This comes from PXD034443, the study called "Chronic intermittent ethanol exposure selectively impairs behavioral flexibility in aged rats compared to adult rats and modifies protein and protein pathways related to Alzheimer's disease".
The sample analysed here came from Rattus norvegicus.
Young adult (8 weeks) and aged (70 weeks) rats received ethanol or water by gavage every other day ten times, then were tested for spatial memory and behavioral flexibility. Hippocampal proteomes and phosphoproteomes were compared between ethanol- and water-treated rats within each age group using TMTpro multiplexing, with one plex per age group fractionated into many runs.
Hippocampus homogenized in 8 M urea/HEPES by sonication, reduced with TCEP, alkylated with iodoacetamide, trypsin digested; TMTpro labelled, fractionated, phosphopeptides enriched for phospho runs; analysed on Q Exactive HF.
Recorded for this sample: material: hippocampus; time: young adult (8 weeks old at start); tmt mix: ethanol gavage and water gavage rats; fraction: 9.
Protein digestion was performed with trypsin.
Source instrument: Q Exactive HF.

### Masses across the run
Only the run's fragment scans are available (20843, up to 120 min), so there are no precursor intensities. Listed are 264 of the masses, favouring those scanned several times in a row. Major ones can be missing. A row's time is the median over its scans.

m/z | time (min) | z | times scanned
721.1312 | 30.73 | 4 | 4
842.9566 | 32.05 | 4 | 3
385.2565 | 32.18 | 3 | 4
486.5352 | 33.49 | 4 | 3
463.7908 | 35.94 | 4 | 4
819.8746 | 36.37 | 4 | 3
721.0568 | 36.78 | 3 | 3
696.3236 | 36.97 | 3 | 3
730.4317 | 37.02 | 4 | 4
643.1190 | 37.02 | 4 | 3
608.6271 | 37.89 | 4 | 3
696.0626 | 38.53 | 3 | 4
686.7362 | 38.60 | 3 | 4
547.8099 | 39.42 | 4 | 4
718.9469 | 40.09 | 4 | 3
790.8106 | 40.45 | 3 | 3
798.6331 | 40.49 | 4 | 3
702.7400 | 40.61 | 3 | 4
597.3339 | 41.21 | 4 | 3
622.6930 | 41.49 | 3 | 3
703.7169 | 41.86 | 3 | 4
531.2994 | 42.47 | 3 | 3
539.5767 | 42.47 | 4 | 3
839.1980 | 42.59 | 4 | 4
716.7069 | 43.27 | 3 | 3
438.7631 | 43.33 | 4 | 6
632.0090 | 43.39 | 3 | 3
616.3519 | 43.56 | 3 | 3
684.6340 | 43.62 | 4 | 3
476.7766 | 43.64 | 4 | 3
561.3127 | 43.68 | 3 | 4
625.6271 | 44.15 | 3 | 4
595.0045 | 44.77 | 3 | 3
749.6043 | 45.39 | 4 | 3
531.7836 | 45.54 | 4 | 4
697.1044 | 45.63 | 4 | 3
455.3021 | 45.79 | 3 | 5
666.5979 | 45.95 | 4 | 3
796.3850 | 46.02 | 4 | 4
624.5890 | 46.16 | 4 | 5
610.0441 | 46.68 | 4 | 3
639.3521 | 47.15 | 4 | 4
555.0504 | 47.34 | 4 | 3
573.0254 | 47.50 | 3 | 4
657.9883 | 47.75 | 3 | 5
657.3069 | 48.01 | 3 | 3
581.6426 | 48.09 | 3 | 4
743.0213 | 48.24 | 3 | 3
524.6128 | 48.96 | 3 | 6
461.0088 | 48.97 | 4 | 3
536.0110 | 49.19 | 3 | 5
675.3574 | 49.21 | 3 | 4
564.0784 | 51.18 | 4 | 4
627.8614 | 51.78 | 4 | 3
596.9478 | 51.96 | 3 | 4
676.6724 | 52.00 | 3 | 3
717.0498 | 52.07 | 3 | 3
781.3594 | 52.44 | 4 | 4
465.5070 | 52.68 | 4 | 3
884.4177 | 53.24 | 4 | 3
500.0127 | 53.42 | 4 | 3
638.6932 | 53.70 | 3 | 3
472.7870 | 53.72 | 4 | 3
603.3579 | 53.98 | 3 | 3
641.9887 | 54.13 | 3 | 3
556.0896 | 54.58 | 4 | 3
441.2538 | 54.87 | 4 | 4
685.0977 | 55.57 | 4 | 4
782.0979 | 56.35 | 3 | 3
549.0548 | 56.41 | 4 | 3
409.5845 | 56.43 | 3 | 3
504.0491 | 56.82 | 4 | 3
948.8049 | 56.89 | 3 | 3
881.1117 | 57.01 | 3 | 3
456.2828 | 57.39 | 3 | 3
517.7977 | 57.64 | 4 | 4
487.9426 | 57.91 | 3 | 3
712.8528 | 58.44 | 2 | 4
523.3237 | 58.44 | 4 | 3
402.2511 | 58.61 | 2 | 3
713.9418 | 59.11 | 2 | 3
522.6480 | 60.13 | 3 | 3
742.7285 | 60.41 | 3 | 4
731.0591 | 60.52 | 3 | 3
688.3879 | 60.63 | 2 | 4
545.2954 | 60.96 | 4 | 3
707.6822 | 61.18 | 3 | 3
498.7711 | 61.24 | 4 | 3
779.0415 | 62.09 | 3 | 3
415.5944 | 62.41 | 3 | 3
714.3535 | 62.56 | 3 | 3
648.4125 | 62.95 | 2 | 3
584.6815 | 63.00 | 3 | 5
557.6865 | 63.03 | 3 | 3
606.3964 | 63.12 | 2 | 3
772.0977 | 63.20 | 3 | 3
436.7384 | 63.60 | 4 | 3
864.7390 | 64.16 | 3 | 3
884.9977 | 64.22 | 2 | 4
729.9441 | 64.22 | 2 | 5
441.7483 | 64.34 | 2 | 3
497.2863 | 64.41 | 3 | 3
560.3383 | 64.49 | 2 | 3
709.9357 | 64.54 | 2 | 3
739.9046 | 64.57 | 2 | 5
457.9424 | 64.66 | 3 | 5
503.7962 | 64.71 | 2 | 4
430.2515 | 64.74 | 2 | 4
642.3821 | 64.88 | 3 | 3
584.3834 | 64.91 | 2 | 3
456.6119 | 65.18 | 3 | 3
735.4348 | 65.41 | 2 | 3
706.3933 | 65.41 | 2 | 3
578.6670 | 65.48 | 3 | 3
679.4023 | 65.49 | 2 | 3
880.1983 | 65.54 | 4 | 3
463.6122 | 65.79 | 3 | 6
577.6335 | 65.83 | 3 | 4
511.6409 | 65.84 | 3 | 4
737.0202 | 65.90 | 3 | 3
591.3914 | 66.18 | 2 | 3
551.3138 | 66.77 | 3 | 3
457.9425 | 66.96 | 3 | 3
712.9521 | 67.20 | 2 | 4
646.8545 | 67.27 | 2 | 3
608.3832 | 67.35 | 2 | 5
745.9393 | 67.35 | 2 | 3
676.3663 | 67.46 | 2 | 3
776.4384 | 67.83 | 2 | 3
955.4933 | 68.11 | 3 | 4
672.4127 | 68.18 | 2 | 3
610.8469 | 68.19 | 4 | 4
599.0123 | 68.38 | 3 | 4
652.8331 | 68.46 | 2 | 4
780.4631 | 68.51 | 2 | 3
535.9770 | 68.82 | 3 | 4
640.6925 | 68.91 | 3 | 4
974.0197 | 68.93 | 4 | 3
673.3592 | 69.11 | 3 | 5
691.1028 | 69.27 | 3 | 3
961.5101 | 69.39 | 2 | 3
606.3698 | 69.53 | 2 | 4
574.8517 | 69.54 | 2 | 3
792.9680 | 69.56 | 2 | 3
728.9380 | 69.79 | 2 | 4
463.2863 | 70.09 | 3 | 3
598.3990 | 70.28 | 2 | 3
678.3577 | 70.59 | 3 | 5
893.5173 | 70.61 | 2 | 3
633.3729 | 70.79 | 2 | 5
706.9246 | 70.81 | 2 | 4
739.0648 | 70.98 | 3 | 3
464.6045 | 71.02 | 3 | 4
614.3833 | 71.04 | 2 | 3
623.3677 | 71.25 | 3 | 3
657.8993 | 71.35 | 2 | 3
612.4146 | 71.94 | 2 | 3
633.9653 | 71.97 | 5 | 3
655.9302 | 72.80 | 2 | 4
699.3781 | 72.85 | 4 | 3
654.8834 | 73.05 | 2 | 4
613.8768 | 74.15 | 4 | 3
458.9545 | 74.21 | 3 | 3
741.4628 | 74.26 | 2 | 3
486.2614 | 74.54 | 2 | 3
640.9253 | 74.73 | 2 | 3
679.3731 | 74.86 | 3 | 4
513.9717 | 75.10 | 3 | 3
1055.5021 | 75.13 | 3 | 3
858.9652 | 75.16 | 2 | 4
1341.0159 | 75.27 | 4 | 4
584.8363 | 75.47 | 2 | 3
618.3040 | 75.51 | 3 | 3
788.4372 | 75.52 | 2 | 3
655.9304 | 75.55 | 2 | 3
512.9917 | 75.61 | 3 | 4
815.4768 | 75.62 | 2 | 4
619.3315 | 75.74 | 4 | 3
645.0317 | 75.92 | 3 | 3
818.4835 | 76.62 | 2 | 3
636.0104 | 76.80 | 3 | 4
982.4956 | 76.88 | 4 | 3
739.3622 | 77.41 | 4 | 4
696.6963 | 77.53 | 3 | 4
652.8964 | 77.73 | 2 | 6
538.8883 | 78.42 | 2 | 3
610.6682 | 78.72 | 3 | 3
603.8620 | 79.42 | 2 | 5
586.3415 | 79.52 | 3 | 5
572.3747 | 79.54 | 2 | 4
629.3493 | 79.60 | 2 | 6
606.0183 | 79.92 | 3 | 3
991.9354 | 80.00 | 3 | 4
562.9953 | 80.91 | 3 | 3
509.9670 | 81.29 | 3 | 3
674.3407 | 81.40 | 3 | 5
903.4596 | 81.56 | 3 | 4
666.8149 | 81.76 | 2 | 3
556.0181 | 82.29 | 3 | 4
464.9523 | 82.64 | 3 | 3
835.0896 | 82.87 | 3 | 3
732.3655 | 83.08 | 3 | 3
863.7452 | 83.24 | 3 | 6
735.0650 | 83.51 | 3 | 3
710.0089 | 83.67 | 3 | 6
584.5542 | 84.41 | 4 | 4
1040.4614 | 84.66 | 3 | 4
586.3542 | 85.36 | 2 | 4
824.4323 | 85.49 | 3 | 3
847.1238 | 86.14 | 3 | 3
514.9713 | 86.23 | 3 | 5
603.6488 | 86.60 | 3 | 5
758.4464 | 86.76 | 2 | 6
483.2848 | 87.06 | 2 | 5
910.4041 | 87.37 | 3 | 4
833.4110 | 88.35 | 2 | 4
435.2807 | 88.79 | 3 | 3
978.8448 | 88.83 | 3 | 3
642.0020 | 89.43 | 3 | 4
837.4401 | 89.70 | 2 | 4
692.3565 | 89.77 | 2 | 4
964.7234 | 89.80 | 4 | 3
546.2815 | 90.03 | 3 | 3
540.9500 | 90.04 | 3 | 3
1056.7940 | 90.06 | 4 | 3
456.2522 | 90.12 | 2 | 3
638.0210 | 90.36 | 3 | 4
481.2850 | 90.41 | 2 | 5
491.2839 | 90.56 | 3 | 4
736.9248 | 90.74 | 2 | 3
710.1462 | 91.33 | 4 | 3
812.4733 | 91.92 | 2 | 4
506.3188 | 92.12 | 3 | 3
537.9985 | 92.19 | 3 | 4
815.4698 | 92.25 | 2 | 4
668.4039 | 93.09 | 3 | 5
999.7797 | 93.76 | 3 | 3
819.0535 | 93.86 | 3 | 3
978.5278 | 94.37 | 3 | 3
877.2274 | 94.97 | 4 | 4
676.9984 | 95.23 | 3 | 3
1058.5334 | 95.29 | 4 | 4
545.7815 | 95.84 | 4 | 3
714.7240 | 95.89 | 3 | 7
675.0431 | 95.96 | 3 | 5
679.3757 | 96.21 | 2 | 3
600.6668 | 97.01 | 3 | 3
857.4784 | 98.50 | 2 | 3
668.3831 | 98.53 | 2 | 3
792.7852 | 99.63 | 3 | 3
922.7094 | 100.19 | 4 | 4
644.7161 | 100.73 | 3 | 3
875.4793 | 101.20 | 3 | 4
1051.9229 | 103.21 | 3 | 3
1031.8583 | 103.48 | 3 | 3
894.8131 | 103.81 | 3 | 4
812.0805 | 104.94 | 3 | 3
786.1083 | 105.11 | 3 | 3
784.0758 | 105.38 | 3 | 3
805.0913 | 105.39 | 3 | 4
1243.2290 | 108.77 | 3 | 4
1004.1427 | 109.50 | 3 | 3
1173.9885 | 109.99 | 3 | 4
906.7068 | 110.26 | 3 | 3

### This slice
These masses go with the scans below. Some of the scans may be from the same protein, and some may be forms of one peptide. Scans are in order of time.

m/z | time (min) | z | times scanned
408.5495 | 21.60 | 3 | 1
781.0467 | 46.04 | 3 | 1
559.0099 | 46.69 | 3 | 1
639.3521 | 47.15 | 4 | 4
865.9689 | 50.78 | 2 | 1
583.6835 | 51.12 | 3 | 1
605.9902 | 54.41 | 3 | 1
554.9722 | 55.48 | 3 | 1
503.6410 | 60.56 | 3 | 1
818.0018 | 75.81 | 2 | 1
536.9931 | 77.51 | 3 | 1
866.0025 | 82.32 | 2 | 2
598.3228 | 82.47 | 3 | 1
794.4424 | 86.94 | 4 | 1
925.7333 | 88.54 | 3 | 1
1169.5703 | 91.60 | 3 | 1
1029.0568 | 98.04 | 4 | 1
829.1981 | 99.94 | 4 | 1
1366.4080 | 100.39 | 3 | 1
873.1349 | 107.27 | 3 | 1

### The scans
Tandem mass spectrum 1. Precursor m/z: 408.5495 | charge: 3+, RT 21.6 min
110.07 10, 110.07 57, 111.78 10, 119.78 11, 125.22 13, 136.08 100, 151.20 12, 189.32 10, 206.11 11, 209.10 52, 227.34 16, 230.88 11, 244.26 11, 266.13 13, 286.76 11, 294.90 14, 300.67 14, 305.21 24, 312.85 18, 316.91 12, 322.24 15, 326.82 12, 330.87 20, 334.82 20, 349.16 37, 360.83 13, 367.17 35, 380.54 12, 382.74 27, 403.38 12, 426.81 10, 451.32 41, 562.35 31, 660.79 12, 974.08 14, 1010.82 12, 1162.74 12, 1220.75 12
Fragment annotation:
* 451.32 = y1 +K(+304.21)
* 209.10 = b2 +HA
* 266.13 = b3 +G
* 367.17 = b4 +T
* 562.35 = y2-NH3
* 349.16 = b4-H2O
* 110.07 = H immonium
* 136.08 = Y immonium
* 305.21 = tag ion
Sequence: HAGTYDQK(+304.21)
Match confidence: very strong
From: Tubulin polymerization-promoting protein (Tppp, D3ZQL7)

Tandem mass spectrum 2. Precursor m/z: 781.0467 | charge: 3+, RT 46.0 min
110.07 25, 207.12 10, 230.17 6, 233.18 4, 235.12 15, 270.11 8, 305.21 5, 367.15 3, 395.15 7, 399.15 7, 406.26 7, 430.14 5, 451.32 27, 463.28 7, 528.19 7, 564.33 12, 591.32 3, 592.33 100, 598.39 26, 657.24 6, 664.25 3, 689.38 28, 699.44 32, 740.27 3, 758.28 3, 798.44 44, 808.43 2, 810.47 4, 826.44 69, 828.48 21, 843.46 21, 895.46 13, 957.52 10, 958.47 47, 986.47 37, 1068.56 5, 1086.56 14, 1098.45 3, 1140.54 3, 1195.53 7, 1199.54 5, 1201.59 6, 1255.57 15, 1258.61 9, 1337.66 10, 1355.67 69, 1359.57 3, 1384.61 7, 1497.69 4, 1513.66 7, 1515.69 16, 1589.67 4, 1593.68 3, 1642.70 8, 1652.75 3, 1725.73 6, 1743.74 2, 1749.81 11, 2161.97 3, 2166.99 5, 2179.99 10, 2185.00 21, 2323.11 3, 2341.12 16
Fragment annotation:
* 451.32 = y1 +K(+304.21)
* 598.39 = y2 +F
* 699.44 = y3 +T
* 828.48 = y4 +E
* 957.52 = y5 +E
* 1086.56 = y6 +E
* 1201.59 = y7 +D
* 1258.61 = y8 +G
* 1355.67 = y9 +P
* 1515.69 = y10 +C(+57.02)
* 1652.75 = y11 +H
* 1749.81 = y12 +P
* 406.26 = b1 +(+304.21)-T
* 463.28 = b2 +G
* 592.33 = b3 +E
* 689.38 = b4 +P
* 826.44 = b5 +H
* 986.47 = b6 +C(+57.02)
* 1140.54 = b8 +PG
* 1255.57 = b9 +D
* 1384.61 = b10 +E
* 1513.66 = b11 +E
* 1642.70 = b12 +E
* 1743.74 = b13 +T
* 810.47 = y4-H2O
* 1068.56 = y6-H2O
* 1337.66 = y9-H2O
* 1497.69 = y10-H2O
* 808.43 = b5-H2O
* 1725.73 = b13-H2O
* 564.33 = a3
* 798.44 = a5
* 958.47 = a6
* 2341.12 = parent
* 207.12 = internal-PH-CO
* 235.12 = internal-PH
* 270.11 = internal-PGD
* 395.15 = internal-PHC(+57.02)
* 399.15 = internal-PGDE
* 430.14 = internal-C(+57.02)PGD
* 528.19 = internal-PGDEE
* 657.24 = internal-PGDEEE
* 664.25 = internal-PHC(+57.02)PGD
* 110.07 = H immonium
* 305.21 = tag ion
Sequence: (+304.21)-TGEPHC(+57.02)PGDEEETFK(+304.21)
Match confidence: very strong
From: Carboxypeptidase D (Cpd, Q9JHW1)

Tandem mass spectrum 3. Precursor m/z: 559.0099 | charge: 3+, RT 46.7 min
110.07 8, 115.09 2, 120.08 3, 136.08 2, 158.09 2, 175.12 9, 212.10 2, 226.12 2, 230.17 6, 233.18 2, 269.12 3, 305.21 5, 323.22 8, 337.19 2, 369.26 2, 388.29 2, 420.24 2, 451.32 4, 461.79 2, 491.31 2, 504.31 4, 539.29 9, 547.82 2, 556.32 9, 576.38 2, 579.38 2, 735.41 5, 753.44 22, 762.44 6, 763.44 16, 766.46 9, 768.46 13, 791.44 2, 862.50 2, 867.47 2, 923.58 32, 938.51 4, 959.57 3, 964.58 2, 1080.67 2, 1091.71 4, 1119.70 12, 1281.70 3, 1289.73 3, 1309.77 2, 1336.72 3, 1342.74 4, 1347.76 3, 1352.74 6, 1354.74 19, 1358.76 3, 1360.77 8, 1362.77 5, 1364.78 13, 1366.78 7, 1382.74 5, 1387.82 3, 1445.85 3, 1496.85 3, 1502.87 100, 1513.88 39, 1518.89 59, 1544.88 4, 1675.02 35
Fragment annotation:
* 175.12 = y1 +R
* 556.32 = y5
* 867.47 = y8 +DPV
* 938.51 = y9 +A
* 369.26 = b1++ +(+304.21)-K(+304.21)
* 923.58 = b3 +AD
* 1119.70 = b5 +PV
* 1387.82 = b8 +PNG
* 158.09 = y1-NH3
* 539.29 = y5-NH3
* 735.41 = y7-NH3
* 1091.71 = a5
* 1675.02 = parent
* 305.21 = tag ion
Sequence: (+304.21)-K(+304.21)ADPVPNGLR
Match confidence: very strong
From: Sodium-dependent phosphate transporter 1 (Slc20a1, Q9JJP0)

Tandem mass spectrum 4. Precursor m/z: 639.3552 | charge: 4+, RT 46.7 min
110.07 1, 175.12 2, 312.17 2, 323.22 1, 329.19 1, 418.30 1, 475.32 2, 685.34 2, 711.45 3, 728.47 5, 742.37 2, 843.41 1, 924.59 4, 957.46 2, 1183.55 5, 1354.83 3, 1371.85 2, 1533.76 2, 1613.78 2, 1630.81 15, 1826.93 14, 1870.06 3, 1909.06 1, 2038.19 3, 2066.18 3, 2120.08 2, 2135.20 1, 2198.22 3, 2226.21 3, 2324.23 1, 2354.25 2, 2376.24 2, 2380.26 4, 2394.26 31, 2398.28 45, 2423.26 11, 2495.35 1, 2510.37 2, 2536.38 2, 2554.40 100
Fragment annotation:
* 175.12 = y1 +R
* 329.19 = y3 +PG
* 685.34 = y6 +PVC(+57.02)
* 742.37 = y7 +G
* 843.41 = y8 +T
* 957.46 = y9 +N
* 1183.55 = y11 +PE
* 1533.76 = y14 +PPR
* 1630.81 = y15 +P
* 1826.93 = y17 +PV
* 418.30 = b1 +(+304.21)-L
* 475.32 = b2 +G
* 728.47 = b4 +PR
* 924.59 = b6 +PV
* 1371.85 = b10
* 1870.06 = b15
* 2066.18 = b17 +PV
* 2226.21 = b18 +C(+57.02)
* 312.17 = y3-NH3
* 1613.78 = y15-NH3
* 2120.08 = y20-NH3
* 711.45 = b4-NH3
* 1354.83 = b10-NH3
* 2038.19 = a17
* 2198.22 = a18
* 2554.40 = parent
Sequence: (+304.21)-LGPRPVPPPRPENTGPVC(+57.02)PGR
Match confidence: very strong
From: Caskin-2 (Caskin2, A6HKQ8)

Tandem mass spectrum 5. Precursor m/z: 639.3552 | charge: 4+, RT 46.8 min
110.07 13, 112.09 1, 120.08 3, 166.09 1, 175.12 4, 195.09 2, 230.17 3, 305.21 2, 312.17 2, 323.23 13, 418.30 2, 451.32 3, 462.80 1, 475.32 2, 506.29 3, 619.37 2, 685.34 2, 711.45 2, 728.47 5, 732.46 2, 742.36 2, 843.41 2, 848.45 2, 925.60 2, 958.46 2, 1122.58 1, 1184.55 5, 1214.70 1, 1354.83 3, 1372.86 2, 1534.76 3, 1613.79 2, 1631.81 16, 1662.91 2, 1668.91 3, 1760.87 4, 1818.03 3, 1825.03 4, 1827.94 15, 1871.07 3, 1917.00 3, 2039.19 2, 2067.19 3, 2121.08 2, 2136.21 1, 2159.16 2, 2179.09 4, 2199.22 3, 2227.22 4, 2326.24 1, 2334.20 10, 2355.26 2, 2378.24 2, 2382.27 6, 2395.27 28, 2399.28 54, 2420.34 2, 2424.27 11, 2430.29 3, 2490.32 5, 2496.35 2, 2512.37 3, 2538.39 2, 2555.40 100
The same precursor as scan 4 and at about the same time. The peaks in common include that scan's b1, b2, b4, y1, y6, y7 and y8.
Fragment annotation:
* 175.12 = y1 +R
* 685.34 = y6
* 742.36 = y7 +G
* 843.41 = y8 +T
* 418.30 = b1 +(+304.21)-L
* 475.32 = b2 +G
* 728.47 = b4 +PR
* 462.80 = b6++ +PV
* 312.17 = y3-NH3
* 1613.79 = y15-NH3
* 711.45 = b4-NH3
* 1354.83 = b10-NH3
* 112.09 = R-NH3 immonium
* 305.21 = tag ion
Sequence: (+304.21)-LGPRPVPPPRPENTGPVC(+57.02)PGR
Match confidence: strong
From: Caskin-2 (Caskin2, A6HKQ8)

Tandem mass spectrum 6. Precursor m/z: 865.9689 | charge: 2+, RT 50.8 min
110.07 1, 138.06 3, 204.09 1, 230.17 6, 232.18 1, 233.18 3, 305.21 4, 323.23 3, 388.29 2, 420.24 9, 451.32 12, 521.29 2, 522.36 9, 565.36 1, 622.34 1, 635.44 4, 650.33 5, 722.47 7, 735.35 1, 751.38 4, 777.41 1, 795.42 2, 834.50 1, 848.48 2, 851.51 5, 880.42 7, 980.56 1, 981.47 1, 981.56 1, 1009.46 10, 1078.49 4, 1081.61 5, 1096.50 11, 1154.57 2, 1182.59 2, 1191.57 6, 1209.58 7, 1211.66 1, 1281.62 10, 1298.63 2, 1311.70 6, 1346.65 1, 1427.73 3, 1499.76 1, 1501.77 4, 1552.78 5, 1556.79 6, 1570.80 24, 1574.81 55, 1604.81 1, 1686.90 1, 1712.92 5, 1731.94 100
Fragment annotation:
* 451.32 = y1 +K(+304.21)
* 522.36 = y2 +A
* 635.44 = y3 +L
* 722.47 = y4 +S
* 851.51 = y5 +E
* 980.56 = y6 +E
* 1081.61 = y7 +T
* 1311.70 = y9 +TE
* 420.24 = b1 +(+304.21)-N(+0.98)
* 521.29 = b2 +T
* 650.33 = b3 +E
* 751.38 = b4 +T
* 880.42 = b5 +E
* 1009.46 = b6 +E
* 1096.50 = b7 +S
* 1209.58 = b8 +L
* 834.50 = y5-NH3
* 1078.49 = b7-H2O
* 1191.57 = b8-H2O
* 622.34 = a3
* 981.47 = a6
* 305.21 = tag ion
Sequence: (+304.21)-N(+0.98)TETEESLAK(+304.21)
Match confidence: very strong
From: Guanylate kinase (Guk1, A6HEY0)

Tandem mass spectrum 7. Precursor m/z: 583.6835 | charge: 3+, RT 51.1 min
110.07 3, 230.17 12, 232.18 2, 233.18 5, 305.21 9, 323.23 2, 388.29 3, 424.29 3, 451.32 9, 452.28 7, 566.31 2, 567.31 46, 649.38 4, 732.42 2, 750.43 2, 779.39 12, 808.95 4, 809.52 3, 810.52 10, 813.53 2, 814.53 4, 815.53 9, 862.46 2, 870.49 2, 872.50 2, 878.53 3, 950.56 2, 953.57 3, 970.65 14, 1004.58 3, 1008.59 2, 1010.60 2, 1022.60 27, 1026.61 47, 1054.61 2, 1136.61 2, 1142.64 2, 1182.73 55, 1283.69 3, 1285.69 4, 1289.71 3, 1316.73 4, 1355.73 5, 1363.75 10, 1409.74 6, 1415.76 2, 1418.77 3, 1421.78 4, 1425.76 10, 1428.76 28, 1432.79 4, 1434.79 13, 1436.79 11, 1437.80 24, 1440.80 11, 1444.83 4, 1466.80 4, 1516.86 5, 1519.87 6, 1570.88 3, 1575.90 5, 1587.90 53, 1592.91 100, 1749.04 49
Fragment annotation:
* 451.32 = y1 +K(+304.21)
* 970.65 = y3 +SK(+304.21)
* 1182.73 = y5 +PD
* 649.38 = y6++ +D
* 452.28 = b1 +(+304.21)-F
* 567.31 = b2 +D
* 779.39 = b4 +PD
* 424.29 = a1
* 1749.04 = parent
* 732.42 = internal-PDSK(+304.21)
* 305.21 = tag ion
Sequence: (+304.21)-FDPDSK(+304.21)K(+304.21)
Match confidence: strong
From: Endoplasmic reticulum junction formation protein lunapark (Lnpk, A6HMC2)

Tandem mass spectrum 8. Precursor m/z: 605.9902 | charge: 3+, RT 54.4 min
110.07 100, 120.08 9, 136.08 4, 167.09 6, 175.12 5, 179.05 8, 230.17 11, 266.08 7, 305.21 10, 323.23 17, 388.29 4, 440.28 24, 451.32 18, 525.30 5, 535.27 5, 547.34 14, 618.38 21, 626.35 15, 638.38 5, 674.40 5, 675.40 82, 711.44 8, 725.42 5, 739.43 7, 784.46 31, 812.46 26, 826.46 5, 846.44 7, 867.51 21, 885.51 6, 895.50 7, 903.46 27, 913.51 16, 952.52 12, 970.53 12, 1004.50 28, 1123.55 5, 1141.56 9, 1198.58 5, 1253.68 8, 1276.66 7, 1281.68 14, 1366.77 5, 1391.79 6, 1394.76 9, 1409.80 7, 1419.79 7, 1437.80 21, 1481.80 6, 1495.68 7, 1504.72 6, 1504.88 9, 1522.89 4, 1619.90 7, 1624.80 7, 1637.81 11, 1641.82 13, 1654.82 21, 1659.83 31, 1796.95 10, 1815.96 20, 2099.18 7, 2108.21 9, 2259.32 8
Fragment annotation: none
Sequence: not identified

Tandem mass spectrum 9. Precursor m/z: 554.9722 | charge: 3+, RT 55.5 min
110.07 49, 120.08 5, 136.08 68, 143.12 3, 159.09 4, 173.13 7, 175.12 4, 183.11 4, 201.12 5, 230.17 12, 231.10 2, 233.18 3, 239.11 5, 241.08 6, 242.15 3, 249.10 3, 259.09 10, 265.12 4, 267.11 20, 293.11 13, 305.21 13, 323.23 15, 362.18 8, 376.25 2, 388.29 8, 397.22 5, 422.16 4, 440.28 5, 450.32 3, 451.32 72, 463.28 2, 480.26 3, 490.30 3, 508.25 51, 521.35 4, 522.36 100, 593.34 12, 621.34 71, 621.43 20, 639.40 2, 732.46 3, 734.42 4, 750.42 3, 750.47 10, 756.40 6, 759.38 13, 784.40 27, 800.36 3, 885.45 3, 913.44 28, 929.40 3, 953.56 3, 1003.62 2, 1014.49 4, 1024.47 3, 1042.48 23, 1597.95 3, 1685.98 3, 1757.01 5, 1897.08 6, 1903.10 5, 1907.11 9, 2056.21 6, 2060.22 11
Fragment annotation:
* 451.32 = y1 +K(+304.21)
* 522.36 = y2 +A
* 621.43 = y3 +V
* 750.47 = y4 +E
* 267.11 = b2 +HE
* 508.25 = b4 +IQ
* 621.34 = b5 +I
* 784.40 = b6 +Y
* 913.44 = b7 +E
* 1042.48 = b8 +E
* 732.46 = y4-H2O
* 249.10 = b2-H2O
* 362.18 = b3-H2O
* 1024.47 = b8-H2O
* 239.11 = a2
* 480.26 = a4
* 593.34 = a5
* 756.40 = a6
* 885.45 = a7
* 1014.49 = a8
* 231.10 = internal-EE-CO
* 241.08 = internal-EE-H2O
* 242.15 = internal-IQ
* 259.09 = internal-EE
* 265.12 = internal-YE-CO
* 293.11 = internal-YE
* 422.16 = internal-YEE
* 110.07 = H immonium
* 136.08 = Y immonium
* 305.21 = tag ion
Sequence: HEIQIYEEVAK(+304.21)
Match confidence: very strong
From: Protein associated with LIN7 2, MAGUK p55 family member (Pals2, B5DFE0)

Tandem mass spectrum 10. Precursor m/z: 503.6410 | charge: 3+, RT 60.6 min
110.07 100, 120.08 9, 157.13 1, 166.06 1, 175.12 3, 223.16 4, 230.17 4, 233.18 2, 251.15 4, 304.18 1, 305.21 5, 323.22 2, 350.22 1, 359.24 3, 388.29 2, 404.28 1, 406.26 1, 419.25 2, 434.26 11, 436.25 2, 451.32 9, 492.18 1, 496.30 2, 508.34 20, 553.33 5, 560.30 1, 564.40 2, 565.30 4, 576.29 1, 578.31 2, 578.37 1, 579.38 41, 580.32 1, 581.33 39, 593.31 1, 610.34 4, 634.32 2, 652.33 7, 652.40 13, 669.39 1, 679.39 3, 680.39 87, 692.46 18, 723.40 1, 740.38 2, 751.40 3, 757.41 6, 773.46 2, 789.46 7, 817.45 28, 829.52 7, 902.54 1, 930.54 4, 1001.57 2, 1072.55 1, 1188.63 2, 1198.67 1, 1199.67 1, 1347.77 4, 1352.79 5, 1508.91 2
Fragment annotation:
* 451.32 = y1 +K(+304.21)
* 508.34 = y2 +G
* 579.38 = y3 +A
* 692.46 = y4 +L
* 829.52 = y5 +H
* 434.26 = b1 +(+304.21)-E
* 581.33 = b2 +F
* 680.39 = b3 +V
* 817.45 = b4 +H
* 930.54 = b5 +L
* 1001.57 = b6 +A
* 406.26 = a1
* 553.33 = a2
* 652.40 = a3
* 789.46 = a4
* 902.54 = a5
* 1508.91 = parent
* 223.16 = internal-HL-CO
* 251.15 = internal-HL
* 350.22 = internal-VHL
* 110.07 = H immonium
* 120.08 = F immonium
* 305.21 = tag ion
Sequence: (+304.21)-EFVHLAGK(+304.21)
Match confidence: very strong
From: Glucocorticoid modulatory element-binding protein 2 (Gmeb2, O88873)

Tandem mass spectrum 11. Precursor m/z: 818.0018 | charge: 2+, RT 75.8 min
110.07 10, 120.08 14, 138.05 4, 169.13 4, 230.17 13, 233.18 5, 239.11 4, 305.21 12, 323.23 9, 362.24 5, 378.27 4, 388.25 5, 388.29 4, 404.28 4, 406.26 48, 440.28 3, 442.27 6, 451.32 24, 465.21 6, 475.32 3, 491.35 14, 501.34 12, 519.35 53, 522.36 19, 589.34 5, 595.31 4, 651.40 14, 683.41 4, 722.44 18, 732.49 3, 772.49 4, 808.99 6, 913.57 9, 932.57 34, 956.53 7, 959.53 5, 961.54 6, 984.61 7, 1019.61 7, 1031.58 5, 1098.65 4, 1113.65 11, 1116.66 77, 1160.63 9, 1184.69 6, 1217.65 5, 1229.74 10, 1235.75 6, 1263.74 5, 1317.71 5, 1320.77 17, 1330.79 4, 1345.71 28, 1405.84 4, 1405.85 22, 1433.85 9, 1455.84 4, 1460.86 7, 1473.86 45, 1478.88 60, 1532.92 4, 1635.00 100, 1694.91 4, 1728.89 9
Fragment annotation:
* 451.32 = y1 +K(+304.21)
* 522.36 = y2 +A
* 651.40 = y3 +E
* 722.44 = y4 +A
* 932.57 = y6 +PL
* 1019.61 = y7 +S
* 1116.66 = y8 +P
* 1229.74 = y9 +I
* 406.26 = b1 +(+304.21)-T
* 519.35 = b2 +I
* 913.57 = b6
* 984.61 = b7 +A
* 1113.65 = b8 +E
* 1184.69 = b9 +A
* 1098.65 = y8-H2O
* 501.34 = b2-H2O
* 378.27 = a1
* 491.35 = a2
* 808.99 = parent-H2O++
* 1635.00 = parent
* 595.31 = internal-PSPLAE
* 305.21 = tag ion
Sequence: (+304.21)-TIPSPLAEAK(+304.21)
Match confidence: very strong
From: DENN domain containing 1A (Dennd1a, A0ABK0LPF5)

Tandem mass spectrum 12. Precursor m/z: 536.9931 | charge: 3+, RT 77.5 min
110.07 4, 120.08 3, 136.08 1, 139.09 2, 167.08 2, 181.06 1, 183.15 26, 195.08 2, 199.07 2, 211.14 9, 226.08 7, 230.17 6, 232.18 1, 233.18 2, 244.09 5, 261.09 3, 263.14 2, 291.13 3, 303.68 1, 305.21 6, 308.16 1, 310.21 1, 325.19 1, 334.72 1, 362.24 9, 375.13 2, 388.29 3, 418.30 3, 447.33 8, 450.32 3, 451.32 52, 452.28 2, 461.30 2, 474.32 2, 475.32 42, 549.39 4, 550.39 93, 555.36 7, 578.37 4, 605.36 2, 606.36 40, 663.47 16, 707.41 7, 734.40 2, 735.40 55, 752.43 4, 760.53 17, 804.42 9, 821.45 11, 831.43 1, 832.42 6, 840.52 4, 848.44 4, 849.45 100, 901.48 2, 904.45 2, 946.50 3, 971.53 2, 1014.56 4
Fragment annotation:
* 451.32 = y1 +K(+304.21)
* 550.39 = y2 +V
* 663.47 = y3 +I
* 760.53 = y4 +P
* 362.24 = b1 +(+304.21)-G
* 475.32 = b2 +I
* 606.36 = b3 +M
* 735.40 = b4 +E
* 849.45 = b5 +N
* 946.50 = b6 +P
* 831.43 = b5-H2O
* 832.42 = b5-NH3
* 447.33 = a2
* 578.37 = a3
* 707.41 = a4
* 821.45 = a5
* 183.15 = internal-PI-CO
* 211.14 = internal-PI
* 226.08 = internal-EN-H2O
* 244.09 = internal-EN
* 261.09 = internal-ME
* 310.21 = internal-PIV
* 325.19 = internal-NPI
* 375.13 = internal-MEN
* 305.21 = tag ion
Sequence: (+304.21)-GIMENPIVK(+304.21)
Match confidence: very strong
From: Protein associated with LIN7 2, MAGUK p55 family member (Pals2, B5DFE0)

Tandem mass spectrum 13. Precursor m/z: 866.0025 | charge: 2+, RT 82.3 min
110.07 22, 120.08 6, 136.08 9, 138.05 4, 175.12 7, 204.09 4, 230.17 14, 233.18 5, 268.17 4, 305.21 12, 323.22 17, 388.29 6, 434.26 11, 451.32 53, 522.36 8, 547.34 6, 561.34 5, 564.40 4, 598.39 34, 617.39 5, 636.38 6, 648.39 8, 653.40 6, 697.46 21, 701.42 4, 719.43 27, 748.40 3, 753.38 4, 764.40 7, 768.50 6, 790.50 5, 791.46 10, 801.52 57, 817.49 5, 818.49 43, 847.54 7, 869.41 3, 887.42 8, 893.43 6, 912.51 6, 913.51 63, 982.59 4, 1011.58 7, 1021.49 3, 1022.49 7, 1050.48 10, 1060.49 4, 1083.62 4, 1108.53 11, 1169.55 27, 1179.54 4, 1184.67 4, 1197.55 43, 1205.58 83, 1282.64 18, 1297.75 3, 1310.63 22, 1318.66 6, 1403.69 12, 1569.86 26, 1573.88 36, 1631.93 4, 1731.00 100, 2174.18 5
Fragment annotation:
* 451.32 = y1 +K(+304.21)
* 522.36 = y2 +A
* 653.40 = y3 +M
* 913.51 = y5 +PY
* 1083.62 = y7 +AV
* 1184.67 = y8 +T
* 1297.75 = y9 +L
* 434.26 = b1 +(+304.21)-E
* 547.34 = b2 +L
* 648.39 = b3 +T
* 719.43 = b4 +A
* 818.49 = b5 +V
* 701.42 = b4-H2O
* 790.50 = a5
* 1731.00 = parent
* 268.17 = internal-AVP
* 136.08 = Y immonium
* 305.21 = tag ion
Sequence: (+304.21)-ELTAVPYMAK(+304.21)
Match confidence: very strong
From: Ankyrin 1 (Ank1, A0A8I5ZJ94)

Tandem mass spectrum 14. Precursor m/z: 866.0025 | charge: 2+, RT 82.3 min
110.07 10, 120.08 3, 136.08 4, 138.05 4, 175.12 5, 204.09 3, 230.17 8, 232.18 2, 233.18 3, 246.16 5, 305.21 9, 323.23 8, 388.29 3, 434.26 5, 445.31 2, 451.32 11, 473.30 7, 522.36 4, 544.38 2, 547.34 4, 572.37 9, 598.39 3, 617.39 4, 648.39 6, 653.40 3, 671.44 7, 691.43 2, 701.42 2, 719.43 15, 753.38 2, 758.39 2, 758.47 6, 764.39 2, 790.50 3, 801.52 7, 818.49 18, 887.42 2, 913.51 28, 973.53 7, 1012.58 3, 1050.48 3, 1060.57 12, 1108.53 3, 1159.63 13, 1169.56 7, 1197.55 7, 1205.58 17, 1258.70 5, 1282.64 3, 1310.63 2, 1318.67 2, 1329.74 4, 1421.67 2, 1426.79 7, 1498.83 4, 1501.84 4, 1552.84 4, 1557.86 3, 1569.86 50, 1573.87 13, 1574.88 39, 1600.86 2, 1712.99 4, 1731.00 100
The same precursor as scan 13 and at about the same time. Recurring here: scan 13's b2, b3, b4, b5, y1, y2, y3 and y5.
Fragment annotation:
* 451.32 = y1 +K(+304.21)
* 522.36 = y2 +A
* 653.40 = y3 +M
* 913.51 = y5 +PY
* 1012.58 = y6 +V
* 434.26 = b1 +(+304.21)-E
* 547.34 = b2 +L
* 648.39 = b3 +T
* 719.43 = b4 +A
* 818.49 = b5 +V
* 701.42 = b4-H2O
* 691.43 = a4
* 790.50 = a5
* 1731.00 = parent
* 136.08 = Y immonium
* 305.21 = tag ion
Sequence: (+304.21)-ELTAVPYMAK(+304.21)
Match confidence: very strong
From: Ankyrin 1 (Ank1, A0A8I5ZJ94)

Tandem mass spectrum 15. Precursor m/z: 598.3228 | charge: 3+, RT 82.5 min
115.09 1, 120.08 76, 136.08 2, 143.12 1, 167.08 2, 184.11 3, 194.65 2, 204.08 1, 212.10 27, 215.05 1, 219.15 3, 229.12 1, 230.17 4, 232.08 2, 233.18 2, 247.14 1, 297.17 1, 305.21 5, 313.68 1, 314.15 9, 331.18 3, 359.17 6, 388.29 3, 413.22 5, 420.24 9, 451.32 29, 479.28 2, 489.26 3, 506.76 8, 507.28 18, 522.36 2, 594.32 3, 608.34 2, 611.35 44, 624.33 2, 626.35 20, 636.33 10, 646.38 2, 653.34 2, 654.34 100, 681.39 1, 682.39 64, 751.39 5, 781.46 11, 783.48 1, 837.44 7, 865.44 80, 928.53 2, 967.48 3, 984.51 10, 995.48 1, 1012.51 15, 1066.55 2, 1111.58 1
Fragment annotation:
* 451.32 = y1 +K(+304.21)
* 611.35 = y2 +C(+57.02)
* 682.39 = y3 +A
* 781.46 = y4 +V
* 928.53 = y5 +F
* 420.24 = b1 +(+304.21)-D
* 507.28 = b2 +S
* 654.34 = b3 +F
* 751.39 = b4 +P
* 865.44 = b5 +N
* 1012.51 = b6 +F
* 1111.58 = b7 +V
* 594.32 = y2-NH3
* 489.26 = b2-H2O
* 636.33 = b3-H2O
* 995.48 = b6-NH3
* 479.28 = a2
* 626.35 = a3
* 837.44 = a5
* 984.51 = a6
* 184.11 = internal-PN-CO
* 204.08 = internal-AC(+57.02)-CO
* 212.10 = internal-PN
* 219.15 = internal-FV-CO
* 232.08 = internal-AC(+57.02)
* 247.14 = internal-FV
* 359.17 = internal-FPN
* 120.08 = F immonium
* 305.21 = tag ion
Sequence: (+304.21)-DSFPNFVAC(+57.02)K(+304.21)
Match confidence: very strong
From: NADH dehydrogenase [ubiquinone] 1 beta subcomplex subunit 7 (Ndufb7, D3ZLT1)

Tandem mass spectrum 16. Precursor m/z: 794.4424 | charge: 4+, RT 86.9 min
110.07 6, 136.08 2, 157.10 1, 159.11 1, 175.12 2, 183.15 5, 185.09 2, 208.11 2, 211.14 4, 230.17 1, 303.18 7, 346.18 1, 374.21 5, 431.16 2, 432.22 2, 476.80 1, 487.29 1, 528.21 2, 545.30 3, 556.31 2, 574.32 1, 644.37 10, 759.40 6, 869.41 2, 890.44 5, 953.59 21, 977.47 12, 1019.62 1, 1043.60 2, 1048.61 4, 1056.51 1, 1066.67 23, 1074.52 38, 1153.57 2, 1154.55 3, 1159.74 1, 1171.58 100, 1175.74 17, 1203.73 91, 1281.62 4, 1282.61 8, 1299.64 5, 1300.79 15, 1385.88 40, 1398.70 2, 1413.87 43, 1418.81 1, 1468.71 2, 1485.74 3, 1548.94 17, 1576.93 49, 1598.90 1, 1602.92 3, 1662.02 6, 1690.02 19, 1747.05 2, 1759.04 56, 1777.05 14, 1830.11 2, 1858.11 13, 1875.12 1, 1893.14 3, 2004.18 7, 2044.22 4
Fragment annotation:
* 175.12 = y1 +R
* 303.18 = y2 +Q
* 432.22 = y3 +E
* 545.30 = y4 +L
* 644.37 = y5 +V
* 759.40 = y6 +D
* 890.44 = y7 +M
* 977.47 = y8 +S
* 1074.52 = y9 +P
* 1171.58 = y10 +P
* 1299.64 = y11 +Q
* 1398.70 = y12 +V
* 1485.74 = y13 +S
* 953.59 = b3 +(+304.21)-K(+304.21)TD
* 1066.67 = b4 +L
* 1203.73 = b5 +H
* 1300.79 = b6 +P
* 1413.87 = b7 +I
* 1576.93 = b8 +Y
* 1690.02 = b9 +I
* 1777.05 = b10 +S
* 2004.18 = b12 +VQ
* 1056.51 = y9-H2O
* 1153.57 = y10-H2O
* 1154.55 = y10-NH3
* 1281.62 = y11-H2O
* 1282.61 = y11-NH3
* 1468.71 = y13-NH3
* 1759.04 = b10-H2O
* 1858.11 = b11-H2O
* 1175.74 = a5
* 1385.88 = a7
* 1548.94 = a8
* 1662.02 = a9
* 157.10 = internal-PS-CO
* 183.15 = internal-PI-CO
* 185.09 = internal-PS
* 211.14 = internal-PI
* 374.21 = internal-PIY
* 431.16 = internal-PSMD
* 487.29 = internal-PIYI
* 528.21 = internal-PPSMD
* 574.32 = internal-PIYIS
* 110.07 = H immonium
* 136.08 = Y immonium
Sequence: (+304.21)-K(+304.21)TDLHPIYISVQPPSMDVLEQR
Match confidence: very strong
From: Guanylate kinase (Guk1, A6HEY0)

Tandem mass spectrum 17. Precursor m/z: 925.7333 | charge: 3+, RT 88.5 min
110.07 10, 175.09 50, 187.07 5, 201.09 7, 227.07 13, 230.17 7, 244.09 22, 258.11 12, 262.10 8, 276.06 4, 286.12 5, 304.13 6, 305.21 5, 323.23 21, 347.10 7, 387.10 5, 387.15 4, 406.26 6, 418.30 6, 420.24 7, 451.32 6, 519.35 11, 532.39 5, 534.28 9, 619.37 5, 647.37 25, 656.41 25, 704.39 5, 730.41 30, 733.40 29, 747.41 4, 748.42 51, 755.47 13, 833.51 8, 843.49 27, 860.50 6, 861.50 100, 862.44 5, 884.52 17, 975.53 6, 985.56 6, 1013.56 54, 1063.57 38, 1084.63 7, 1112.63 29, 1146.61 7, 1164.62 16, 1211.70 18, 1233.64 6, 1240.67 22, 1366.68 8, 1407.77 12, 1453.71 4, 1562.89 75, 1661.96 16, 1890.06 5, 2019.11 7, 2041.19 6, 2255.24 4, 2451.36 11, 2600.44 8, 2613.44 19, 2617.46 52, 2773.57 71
Fragment annotation:
* 262.10 = y2 +EN
* 420.24 = b1 +(+304.21)-D
* 534.28 = b2 +N
* 647.37 = b3 +L
* 748.42 = b4 +T
* 861.50 = b5 +L
* 1063.57 = b6 +W(+15.99)
* 1164.62 = b7 +T
* 1366.68 = b9 +SD
* 1453.71 = b10 +S
* 244.09 = y2-H2O
* 730.41 = b4-H2O
* 843.49 = b5-H2O
* 1146.61 = b7-H2O
* 1233.64 = b8-H2O
* 619.37 = a3
* 833.51 = a5
* 258.11 = internal-AGE
* 347.10 = internal-C(+57.02)DA
* 387.15 = internal-AGEE
* 305.21 = tag ion
Sequence: (+304.21)-DNLTLW(+15.99)TSDSAGEEC(+57.02)DAAEGAEN
Match confidence: weak
From: 14-3-3 protein theta (Ywhaq, P68255), if the peptide is right

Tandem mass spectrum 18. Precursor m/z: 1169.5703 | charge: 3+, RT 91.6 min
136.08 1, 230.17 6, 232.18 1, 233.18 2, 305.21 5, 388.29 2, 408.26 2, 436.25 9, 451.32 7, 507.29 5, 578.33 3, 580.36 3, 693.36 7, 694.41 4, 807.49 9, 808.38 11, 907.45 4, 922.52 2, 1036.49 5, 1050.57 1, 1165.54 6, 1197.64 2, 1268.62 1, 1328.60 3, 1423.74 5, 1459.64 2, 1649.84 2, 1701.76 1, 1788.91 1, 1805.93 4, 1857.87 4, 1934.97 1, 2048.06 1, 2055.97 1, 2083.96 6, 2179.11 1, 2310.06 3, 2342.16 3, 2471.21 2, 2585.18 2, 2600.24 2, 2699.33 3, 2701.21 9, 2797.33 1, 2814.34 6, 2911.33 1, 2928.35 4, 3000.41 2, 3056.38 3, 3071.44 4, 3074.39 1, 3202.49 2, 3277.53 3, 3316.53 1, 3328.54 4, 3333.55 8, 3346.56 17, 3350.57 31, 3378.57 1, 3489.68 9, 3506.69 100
Fragment annotation:
* 451.32 = y1 +K(+304.21)
* 580.36 = y2 +E
* 694.41 = y3 +N
* 807.49 = y4 +L
* 922.52 = y5 +D
* 1050.57 = y6 +Q
* 1197.64 = y7 +F
* 1423.74 = y9 +PE
* 1649.84 = y11 +PE
* 1805.93 = y12 +R
* 1934.97 = y13 +E
* 2048.06 = y14 +I
* 2179.11 = y15 +M
* 2342.16 = y16 +Y
* 2471.21 = y17 +E
* 2600.24 = y18 +E
* 2699.33 = y19 +V
* 2814.34 = y20 +D
* 3000.41 = y22 +AD
* 3071.44 = y23 +A
* 436.25 = b1 +(+304.21)-M
* 507.29 = b2 +A
* 578.33 = b3 +A
* 693.36 = b4 +D
* 808.38 = b5 +D
* 907.45 = b6 +V
* 1036.49 = b7 +E
* 1165.54 = b8 +E
* 1328.60 = b9 +Y
* 1459.64 = b10 +M
* 1701.76 = b12 +IE
* 1857.87 = b13 +R
* 2083.96 = b15 +PE
* 2310.06 = b17 +PE
* 2585.18 = b19 +FQ
* 3056.38 = b23
* 1788.91 = y12-NH3
* 2797.33 = y20-NH3
* 408.26 = a1
* 2055.97 = a15
* 3506.69 = parent
* 136.08 = Y immonium
* 305.21 = tag ion
Sequence: (+304.21)-MAADDVEEYMIERPEPEFQDLNEK(+304.21)
Match confidence: very strong
From: Programmed cell death protein 10 (Pdcd10, Q6NX65)

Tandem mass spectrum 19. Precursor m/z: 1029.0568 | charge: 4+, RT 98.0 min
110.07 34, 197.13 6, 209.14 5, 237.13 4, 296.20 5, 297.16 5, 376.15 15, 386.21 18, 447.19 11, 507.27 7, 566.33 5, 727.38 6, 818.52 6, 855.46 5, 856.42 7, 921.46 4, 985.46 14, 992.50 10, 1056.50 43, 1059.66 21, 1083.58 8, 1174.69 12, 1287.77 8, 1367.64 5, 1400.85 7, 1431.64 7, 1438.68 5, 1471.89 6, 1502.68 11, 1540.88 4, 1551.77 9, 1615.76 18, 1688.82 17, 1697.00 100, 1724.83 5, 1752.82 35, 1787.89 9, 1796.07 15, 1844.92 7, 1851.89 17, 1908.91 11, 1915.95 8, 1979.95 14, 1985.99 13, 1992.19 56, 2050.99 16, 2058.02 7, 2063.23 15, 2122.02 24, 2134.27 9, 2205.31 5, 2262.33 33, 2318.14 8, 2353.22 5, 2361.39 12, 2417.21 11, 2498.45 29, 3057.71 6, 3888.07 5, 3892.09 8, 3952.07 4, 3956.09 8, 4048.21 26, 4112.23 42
Fragment annotation:
* 386.21 = y4
* 818.52 = y5 +K(+304.21)
* 1059.66 = y7 +QL
* 1174.69 = y8 +D
* 1287.77 = y9 +I
* 1400.85 = y10 +L
* 1471.89 = y11 +A
* 1697.00 = y13 +PQ
* 1796.07 = y14 +V
* 1992.19 = y16 +PV
* 2063.23 = y17 +A
* 2134.27 = y18 +A
* 2205.31 = y19 +A
* 2262.33 = y20 +G
* 2361.39 = y21 +V
* 2498.45 = y22 +H
* 3057.71 = y27
* 727.38 = b4
* 856.42 = b5 +E
* 985.46 = b6 +E
* 1056.50 = b7 +A
* 1431.64 = b10 +PYD
* 1502.68 = b11 +A
* 1615.76 = b12 +I
* 1752.82 = b13 +H
* 1851.89 = b14 +V
* 1908.91 = b15 +G
* 1979.95 = b16 +A
* 2050.99 = b17 +A
* 2122.02 = b18 +A
* 2318.14 = b20 +PV
* 2417.21 = b21 +V
* 921.46 = b6-CH4SO
* 992.50 = b7-CH4SO
* 1367.64 = b10-CH4SO
* 1438.68 = b11-CH4SO
* 1551.77 = b12-CH4SO
* 1688.82 = b13-CH4SO
* 1787.89 = b14-CH4SO
* 1844.92 = b15-CH4SO
* 1915.95 = b16-CH4SO
* 2058.02 = b18-CH4SO
* 2353.22 = b21-CH4SO
* 1724.83 = a13
* 197.13 = internal-PV
* 209.14 = internal-HV-CO
* 237.13 = internal-HV
* 296.20 = internal-PVV
* 297.16 = internal-PQA
* 376.15 = internal-PYD
* 447.19 = internal-APYD
* 110.07 = H immonium
Sequence: (+304.21)-M(+15.99)GFAEEAPYDAIHVGAAAPVVPQALIDQLK(+304.21)PGGR
Match confidence: very strong
From: Protein-L-isoaspartate(D-aspartate) O-methyltransferase (Pcmt1, P22062)

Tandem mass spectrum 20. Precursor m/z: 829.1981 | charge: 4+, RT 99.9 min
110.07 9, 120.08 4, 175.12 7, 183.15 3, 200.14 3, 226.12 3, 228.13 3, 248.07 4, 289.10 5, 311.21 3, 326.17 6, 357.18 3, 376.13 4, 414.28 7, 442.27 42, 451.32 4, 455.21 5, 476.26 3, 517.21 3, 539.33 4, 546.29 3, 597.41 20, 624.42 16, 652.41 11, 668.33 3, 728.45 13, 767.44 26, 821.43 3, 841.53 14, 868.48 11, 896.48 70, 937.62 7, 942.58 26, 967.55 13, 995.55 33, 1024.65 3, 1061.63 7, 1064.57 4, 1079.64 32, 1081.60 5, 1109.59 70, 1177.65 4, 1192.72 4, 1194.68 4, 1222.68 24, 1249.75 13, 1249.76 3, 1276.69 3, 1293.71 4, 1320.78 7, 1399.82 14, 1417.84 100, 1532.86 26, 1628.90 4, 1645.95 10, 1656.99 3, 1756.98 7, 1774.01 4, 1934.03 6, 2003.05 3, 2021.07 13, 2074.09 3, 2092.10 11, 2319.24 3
Fragment annotation:
* 175.12 = y1 +R
* 597.41 = y5
* 728.45 = y6 +M
* 841.53 = y7 +L
* 942.58 = y8 +T
* 1079.64 = y9 +H
* 1192.72 = y10 +L
* 1249.75 = y11 +G
* 1320.78 = y12 +A
* 1417.84 = y13 +P
* 1532.86 = y14 +D
* 1645.95 = y15 +L
* 1774.01 = y16 +Q
* 1934.03 = y17 +C(+57.02)
* 2021.07 = y18 +S
* 2092.10 = y19 +A
* 2319.24 = y21 +NL
* 442.27 = b1 +(+304.21)-H
* 539.33 = b2 +P
* 652.41 = b3 +L
* 767.44 = b4 +D
* 896.48 = b5 +E
* 995.55 = b6 +V
* 1109.59 = b7 +N
* 1222.68 = b8 +L
* 1293.71 = b9 +A
* 1061.63 = y9-H2O
* 1399.82 = y13-H2O
* 1756.98 = y16-NH3
* 2003.05 = y18-H2O
* 2074.09 = y19-H2O
* 546.29 = b7-H2O++
* 1276.69 = b9-NH3
* 414.28 = a1
* 624.42 = a3
* 868.48 = a5
* 967.55 = a6
* 1081.60 = a7
* 1194.68 = a8
* 200.14 = internal-NL-CO
* 226.12 = internal-PAG
* 228.13 = internal-NL
* 248.07 = internal-SC(+57.02)
* 289.10 = internal-C(+57.02)Q
* 326.17 = internal-PLD
* 357.18 = internal-QLD
* 376.13 = internal-SC(+57.02)Q
* 455.21 = internal-PLDE
* 476.26 = internal-PAGLH
* 517.21 = internal-C(+57.02)QLD
* 668.33 = internal-PLDEVN
* 110.07 = H immonium
Sequence: (+304.21)-HPLDEVNLASC(+57.02)QLDPAGLHTLMPVLLR
Match confidence: very strong
From: NLR family member X1 (Nlrx1, Q5FVQ8)

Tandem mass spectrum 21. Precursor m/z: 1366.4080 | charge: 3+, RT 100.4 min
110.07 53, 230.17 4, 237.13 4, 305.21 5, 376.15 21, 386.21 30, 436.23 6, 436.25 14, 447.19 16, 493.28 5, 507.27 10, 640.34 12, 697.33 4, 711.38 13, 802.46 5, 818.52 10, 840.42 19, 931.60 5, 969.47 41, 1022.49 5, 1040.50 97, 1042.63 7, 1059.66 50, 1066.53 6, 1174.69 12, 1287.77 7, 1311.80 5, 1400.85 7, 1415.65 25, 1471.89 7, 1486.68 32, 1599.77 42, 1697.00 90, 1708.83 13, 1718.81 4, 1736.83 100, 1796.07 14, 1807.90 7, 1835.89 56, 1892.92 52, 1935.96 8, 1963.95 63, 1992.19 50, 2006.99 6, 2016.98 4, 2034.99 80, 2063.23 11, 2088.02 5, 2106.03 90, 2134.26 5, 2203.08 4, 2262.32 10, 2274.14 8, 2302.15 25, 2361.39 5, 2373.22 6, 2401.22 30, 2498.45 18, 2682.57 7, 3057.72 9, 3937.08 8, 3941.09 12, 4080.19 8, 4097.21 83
Relative to scan 19, this peptide measures about 16.00 Da lighter. The peaks in common include scan 19's y14, y16, y17, y18, y20, y21, y22 and y27. Moved by the same mass: that scan's b4 to 711.38, b5 to 840.42, b6 to 969.47, b7 to 1040.50, b10 to 1415.65.
Fragment annotation:
* 386.21 = y4
* 818.52 = y5 +K(+304.21)
* 931.60 = y6 +L
* 1059.66 = y7 +Q
* 1174.69 = y8 +D
* 1287.77 = y9 +I
* 1400.85 = y10 +L
* 1471.89 = y11 +A
* 1697.00 = y13 +PQ
* 1796.07 = y14 +V
* 1992.19 = y16 +PV
* 2063.23 = y17 +A
* 2134.26 = y18 +A
* 2262.32 = y20 +GA
* 2361.39 = y21 +V
* 2498.45 = y22 +H
* 2682.57 = y24 +AI
* 3057.72 = y27 +PYD
* 436.25 = b1 +(+304.21)-M
* 493.28 = b2 +G
* 640.34 = b3 +F
* 711.38 = b4 +A
* 840.42 = b5 +E
* 969.47 = b6 +E
* 1040.50 = b7 +A
* 1415.65 = b10 +PYD
* 1486.68 = b11 +A
* 1599.77 = b12 +I
* 1736.83 = b13 +H
* 1835.89 = b14 +V
* 1892.92 = b15 +G
* 1963.95 = b16 +A
* 2034.99 = b17 +A
* 2106.03 = b18 +A
* 2203.08 = b19 +P
* 2302.15 = b20 +V
* 2401.22 = b21 +V
* 1042.63 = y7-NH3
* 1022.49 = b7-H2O
* 1718.81 = b13-H2O
* 2016.98 = b17-H2O
* 2088.02 = b18-H2O
* 1708.83 = a13
* 1807.90 = a14
* 1935.96 = a16
* 2006.99 = a17
* 2274.14 = a20
* 2373.22 = a21
* 4097.21 = parent
* 237.13 = internal-HV
* 376.15 = internal-PYD
* 447.19 = internal-APYD
* 697.33 = internal-PYDAIH
* 110.07 = H immonium
* 305.21 = tag ion
Sequence: (+304.21)-MGFAEEAPYDAIHVGAAAPVVPQALIDQLK(+304.21)PGGR
Match confidence: very strong
From: Protein-L-isoaspartate(D-aspartate) O-methyltransferase (Pcmt1, P22062)

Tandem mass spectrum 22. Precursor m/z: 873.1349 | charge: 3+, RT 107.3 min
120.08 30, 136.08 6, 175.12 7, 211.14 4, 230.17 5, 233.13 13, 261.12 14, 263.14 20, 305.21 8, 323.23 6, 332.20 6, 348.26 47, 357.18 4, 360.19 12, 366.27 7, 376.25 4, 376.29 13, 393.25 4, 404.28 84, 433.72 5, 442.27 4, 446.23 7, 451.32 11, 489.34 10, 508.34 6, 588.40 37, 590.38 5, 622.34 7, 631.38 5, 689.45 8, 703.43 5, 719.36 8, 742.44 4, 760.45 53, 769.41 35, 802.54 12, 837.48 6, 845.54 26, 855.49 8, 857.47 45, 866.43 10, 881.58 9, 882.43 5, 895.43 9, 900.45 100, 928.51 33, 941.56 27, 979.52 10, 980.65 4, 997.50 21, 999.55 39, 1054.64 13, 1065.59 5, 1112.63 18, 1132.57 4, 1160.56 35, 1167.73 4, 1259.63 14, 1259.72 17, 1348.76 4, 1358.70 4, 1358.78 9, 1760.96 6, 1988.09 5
Fragment annotation:
* 175.12 = y1 +R
* 631.38 = y5
* 857.47 = y7 +PE
* 928.51 = y8 +A
* 999.55 = y9 +A
* 1112.63 = y10 +I
* 622.34 = b3 +(+304.21)-TSE
* 769.41 = b4 +F
* 900.45 = b5 +M
* 997.50 = b6 +P
* 1160.56 = b7 +Y
* 1259.63 = b8 +V
* 1358.70 = b9 +V
* 882.43 = b5-H2O
* 1132.57 = a7
* 233.13 = internal-PY-CO
* 261.12 = internal-PY
* 263.14 = internal-YV
* 332.20 = internal-FIA
* 360.19 = internal-PYV
* 120.08 = F immonium
* 136.08 = Y immonium
* 305.21 = tag ion
Sequence: (+304.21)-TSEFMPYVVFIAAPELETLR
Match confidence: very strong
From: Protein associated with LIN7 2, MAGUK p55 family member (Pals2, B5DFE0)

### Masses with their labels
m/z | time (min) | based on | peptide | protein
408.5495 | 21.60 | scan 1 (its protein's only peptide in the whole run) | HAGTYDQK(+304.21) | Tppp (rests on one peptide)
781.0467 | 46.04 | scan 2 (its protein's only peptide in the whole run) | (+304.21)-TGEPHC(+57.02)PGDEEETFK(+304.21) | Cpd (rests on one peptide)
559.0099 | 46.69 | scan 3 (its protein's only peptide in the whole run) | (+304.21)-K(+304.21)ADPVPNGLR | Slc20a1 (rests on one peptide)
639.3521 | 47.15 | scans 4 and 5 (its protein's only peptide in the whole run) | (+304.21)-LGPRPVPPPRPENTGPVC(+57.02)PGR | Caskin2 (rests on one peptide)
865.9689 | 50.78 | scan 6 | (+304.21)-N(+0.98)TETEESLAK(+304.21) | Guk1
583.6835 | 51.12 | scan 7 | (+304.21)-FDPDSK(+304.21)K(+304.21) | Lnpk
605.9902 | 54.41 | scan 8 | unknown | -
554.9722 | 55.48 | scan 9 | HEIQIYEEVAK(+304.21) | Pals2
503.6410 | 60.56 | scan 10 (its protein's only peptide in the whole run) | (+304.21)-EFVHLAGK(+304.21) | Gmeb2 (rests on one peptide)
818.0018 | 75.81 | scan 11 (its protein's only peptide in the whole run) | (+304.21)-TIPSPLAEAK(+304.21) | Dennd1a (rests on one peptide)
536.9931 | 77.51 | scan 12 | (+304.21)-GIMENPIVK(+304.21) | Pals2
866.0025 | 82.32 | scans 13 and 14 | (+304.21)-ELTAVPYMAK(+304.21) | Ank1
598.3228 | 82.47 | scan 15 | (+304.21)-DSFPNFVAC(+57.02)K(+304.21) | Ndufb7
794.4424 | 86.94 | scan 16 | (+304.21)-K(+304.21)TDLHPIYISVQPPSMDVLEQR | Guk1
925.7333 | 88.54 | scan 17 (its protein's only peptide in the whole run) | (+304.21)-DNLTLW(+15.99)TSDSAGEEC(+57.02)DAAEGAEN (only a guess) | Ywhaq, if the peptide is right (rests on one peptide)
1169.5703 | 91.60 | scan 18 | (+304.21)-MAADDVEEYMIERPEPEFQDLNEK(+304.21) | Pdcd10
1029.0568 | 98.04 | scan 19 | (+304.21)-M(+15.99)GFAEEAPYDAIHVGAAAPVVPQALIDQLK(+304.21)PGGR | Pcmt1
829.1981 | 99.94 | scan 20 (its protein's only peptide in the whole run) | (+304.21)-HPLDEVNLASC(+57.02)QLDPAGLHTLMPVLLR | Nlrx1 (rests on one peptide)
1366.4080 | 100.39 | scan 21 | (+304.21)-MGFAEEAPYDAIHVGAAAPVVPQALIDQLK(+304.21)PGGR | Pcmt1
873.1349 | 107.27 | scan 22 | (+304.21)-TSEFMPYVVFIAAPELETLR | Pals2

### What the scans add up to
- Scans 6 and 16: 2 peptides of Guanylate kinase (Guk1, A6HEY0). These scans cover residues 133-154 and 159-168 of its 219 residues.
- Scans 9, 12 and 22: 3 peptides of Protein associated with LIN7 2, MAGUK p55 family member (Pals2, B5DFE0). These scans cover residues 53-61, 348-358 and 472-491 of its 566 residues.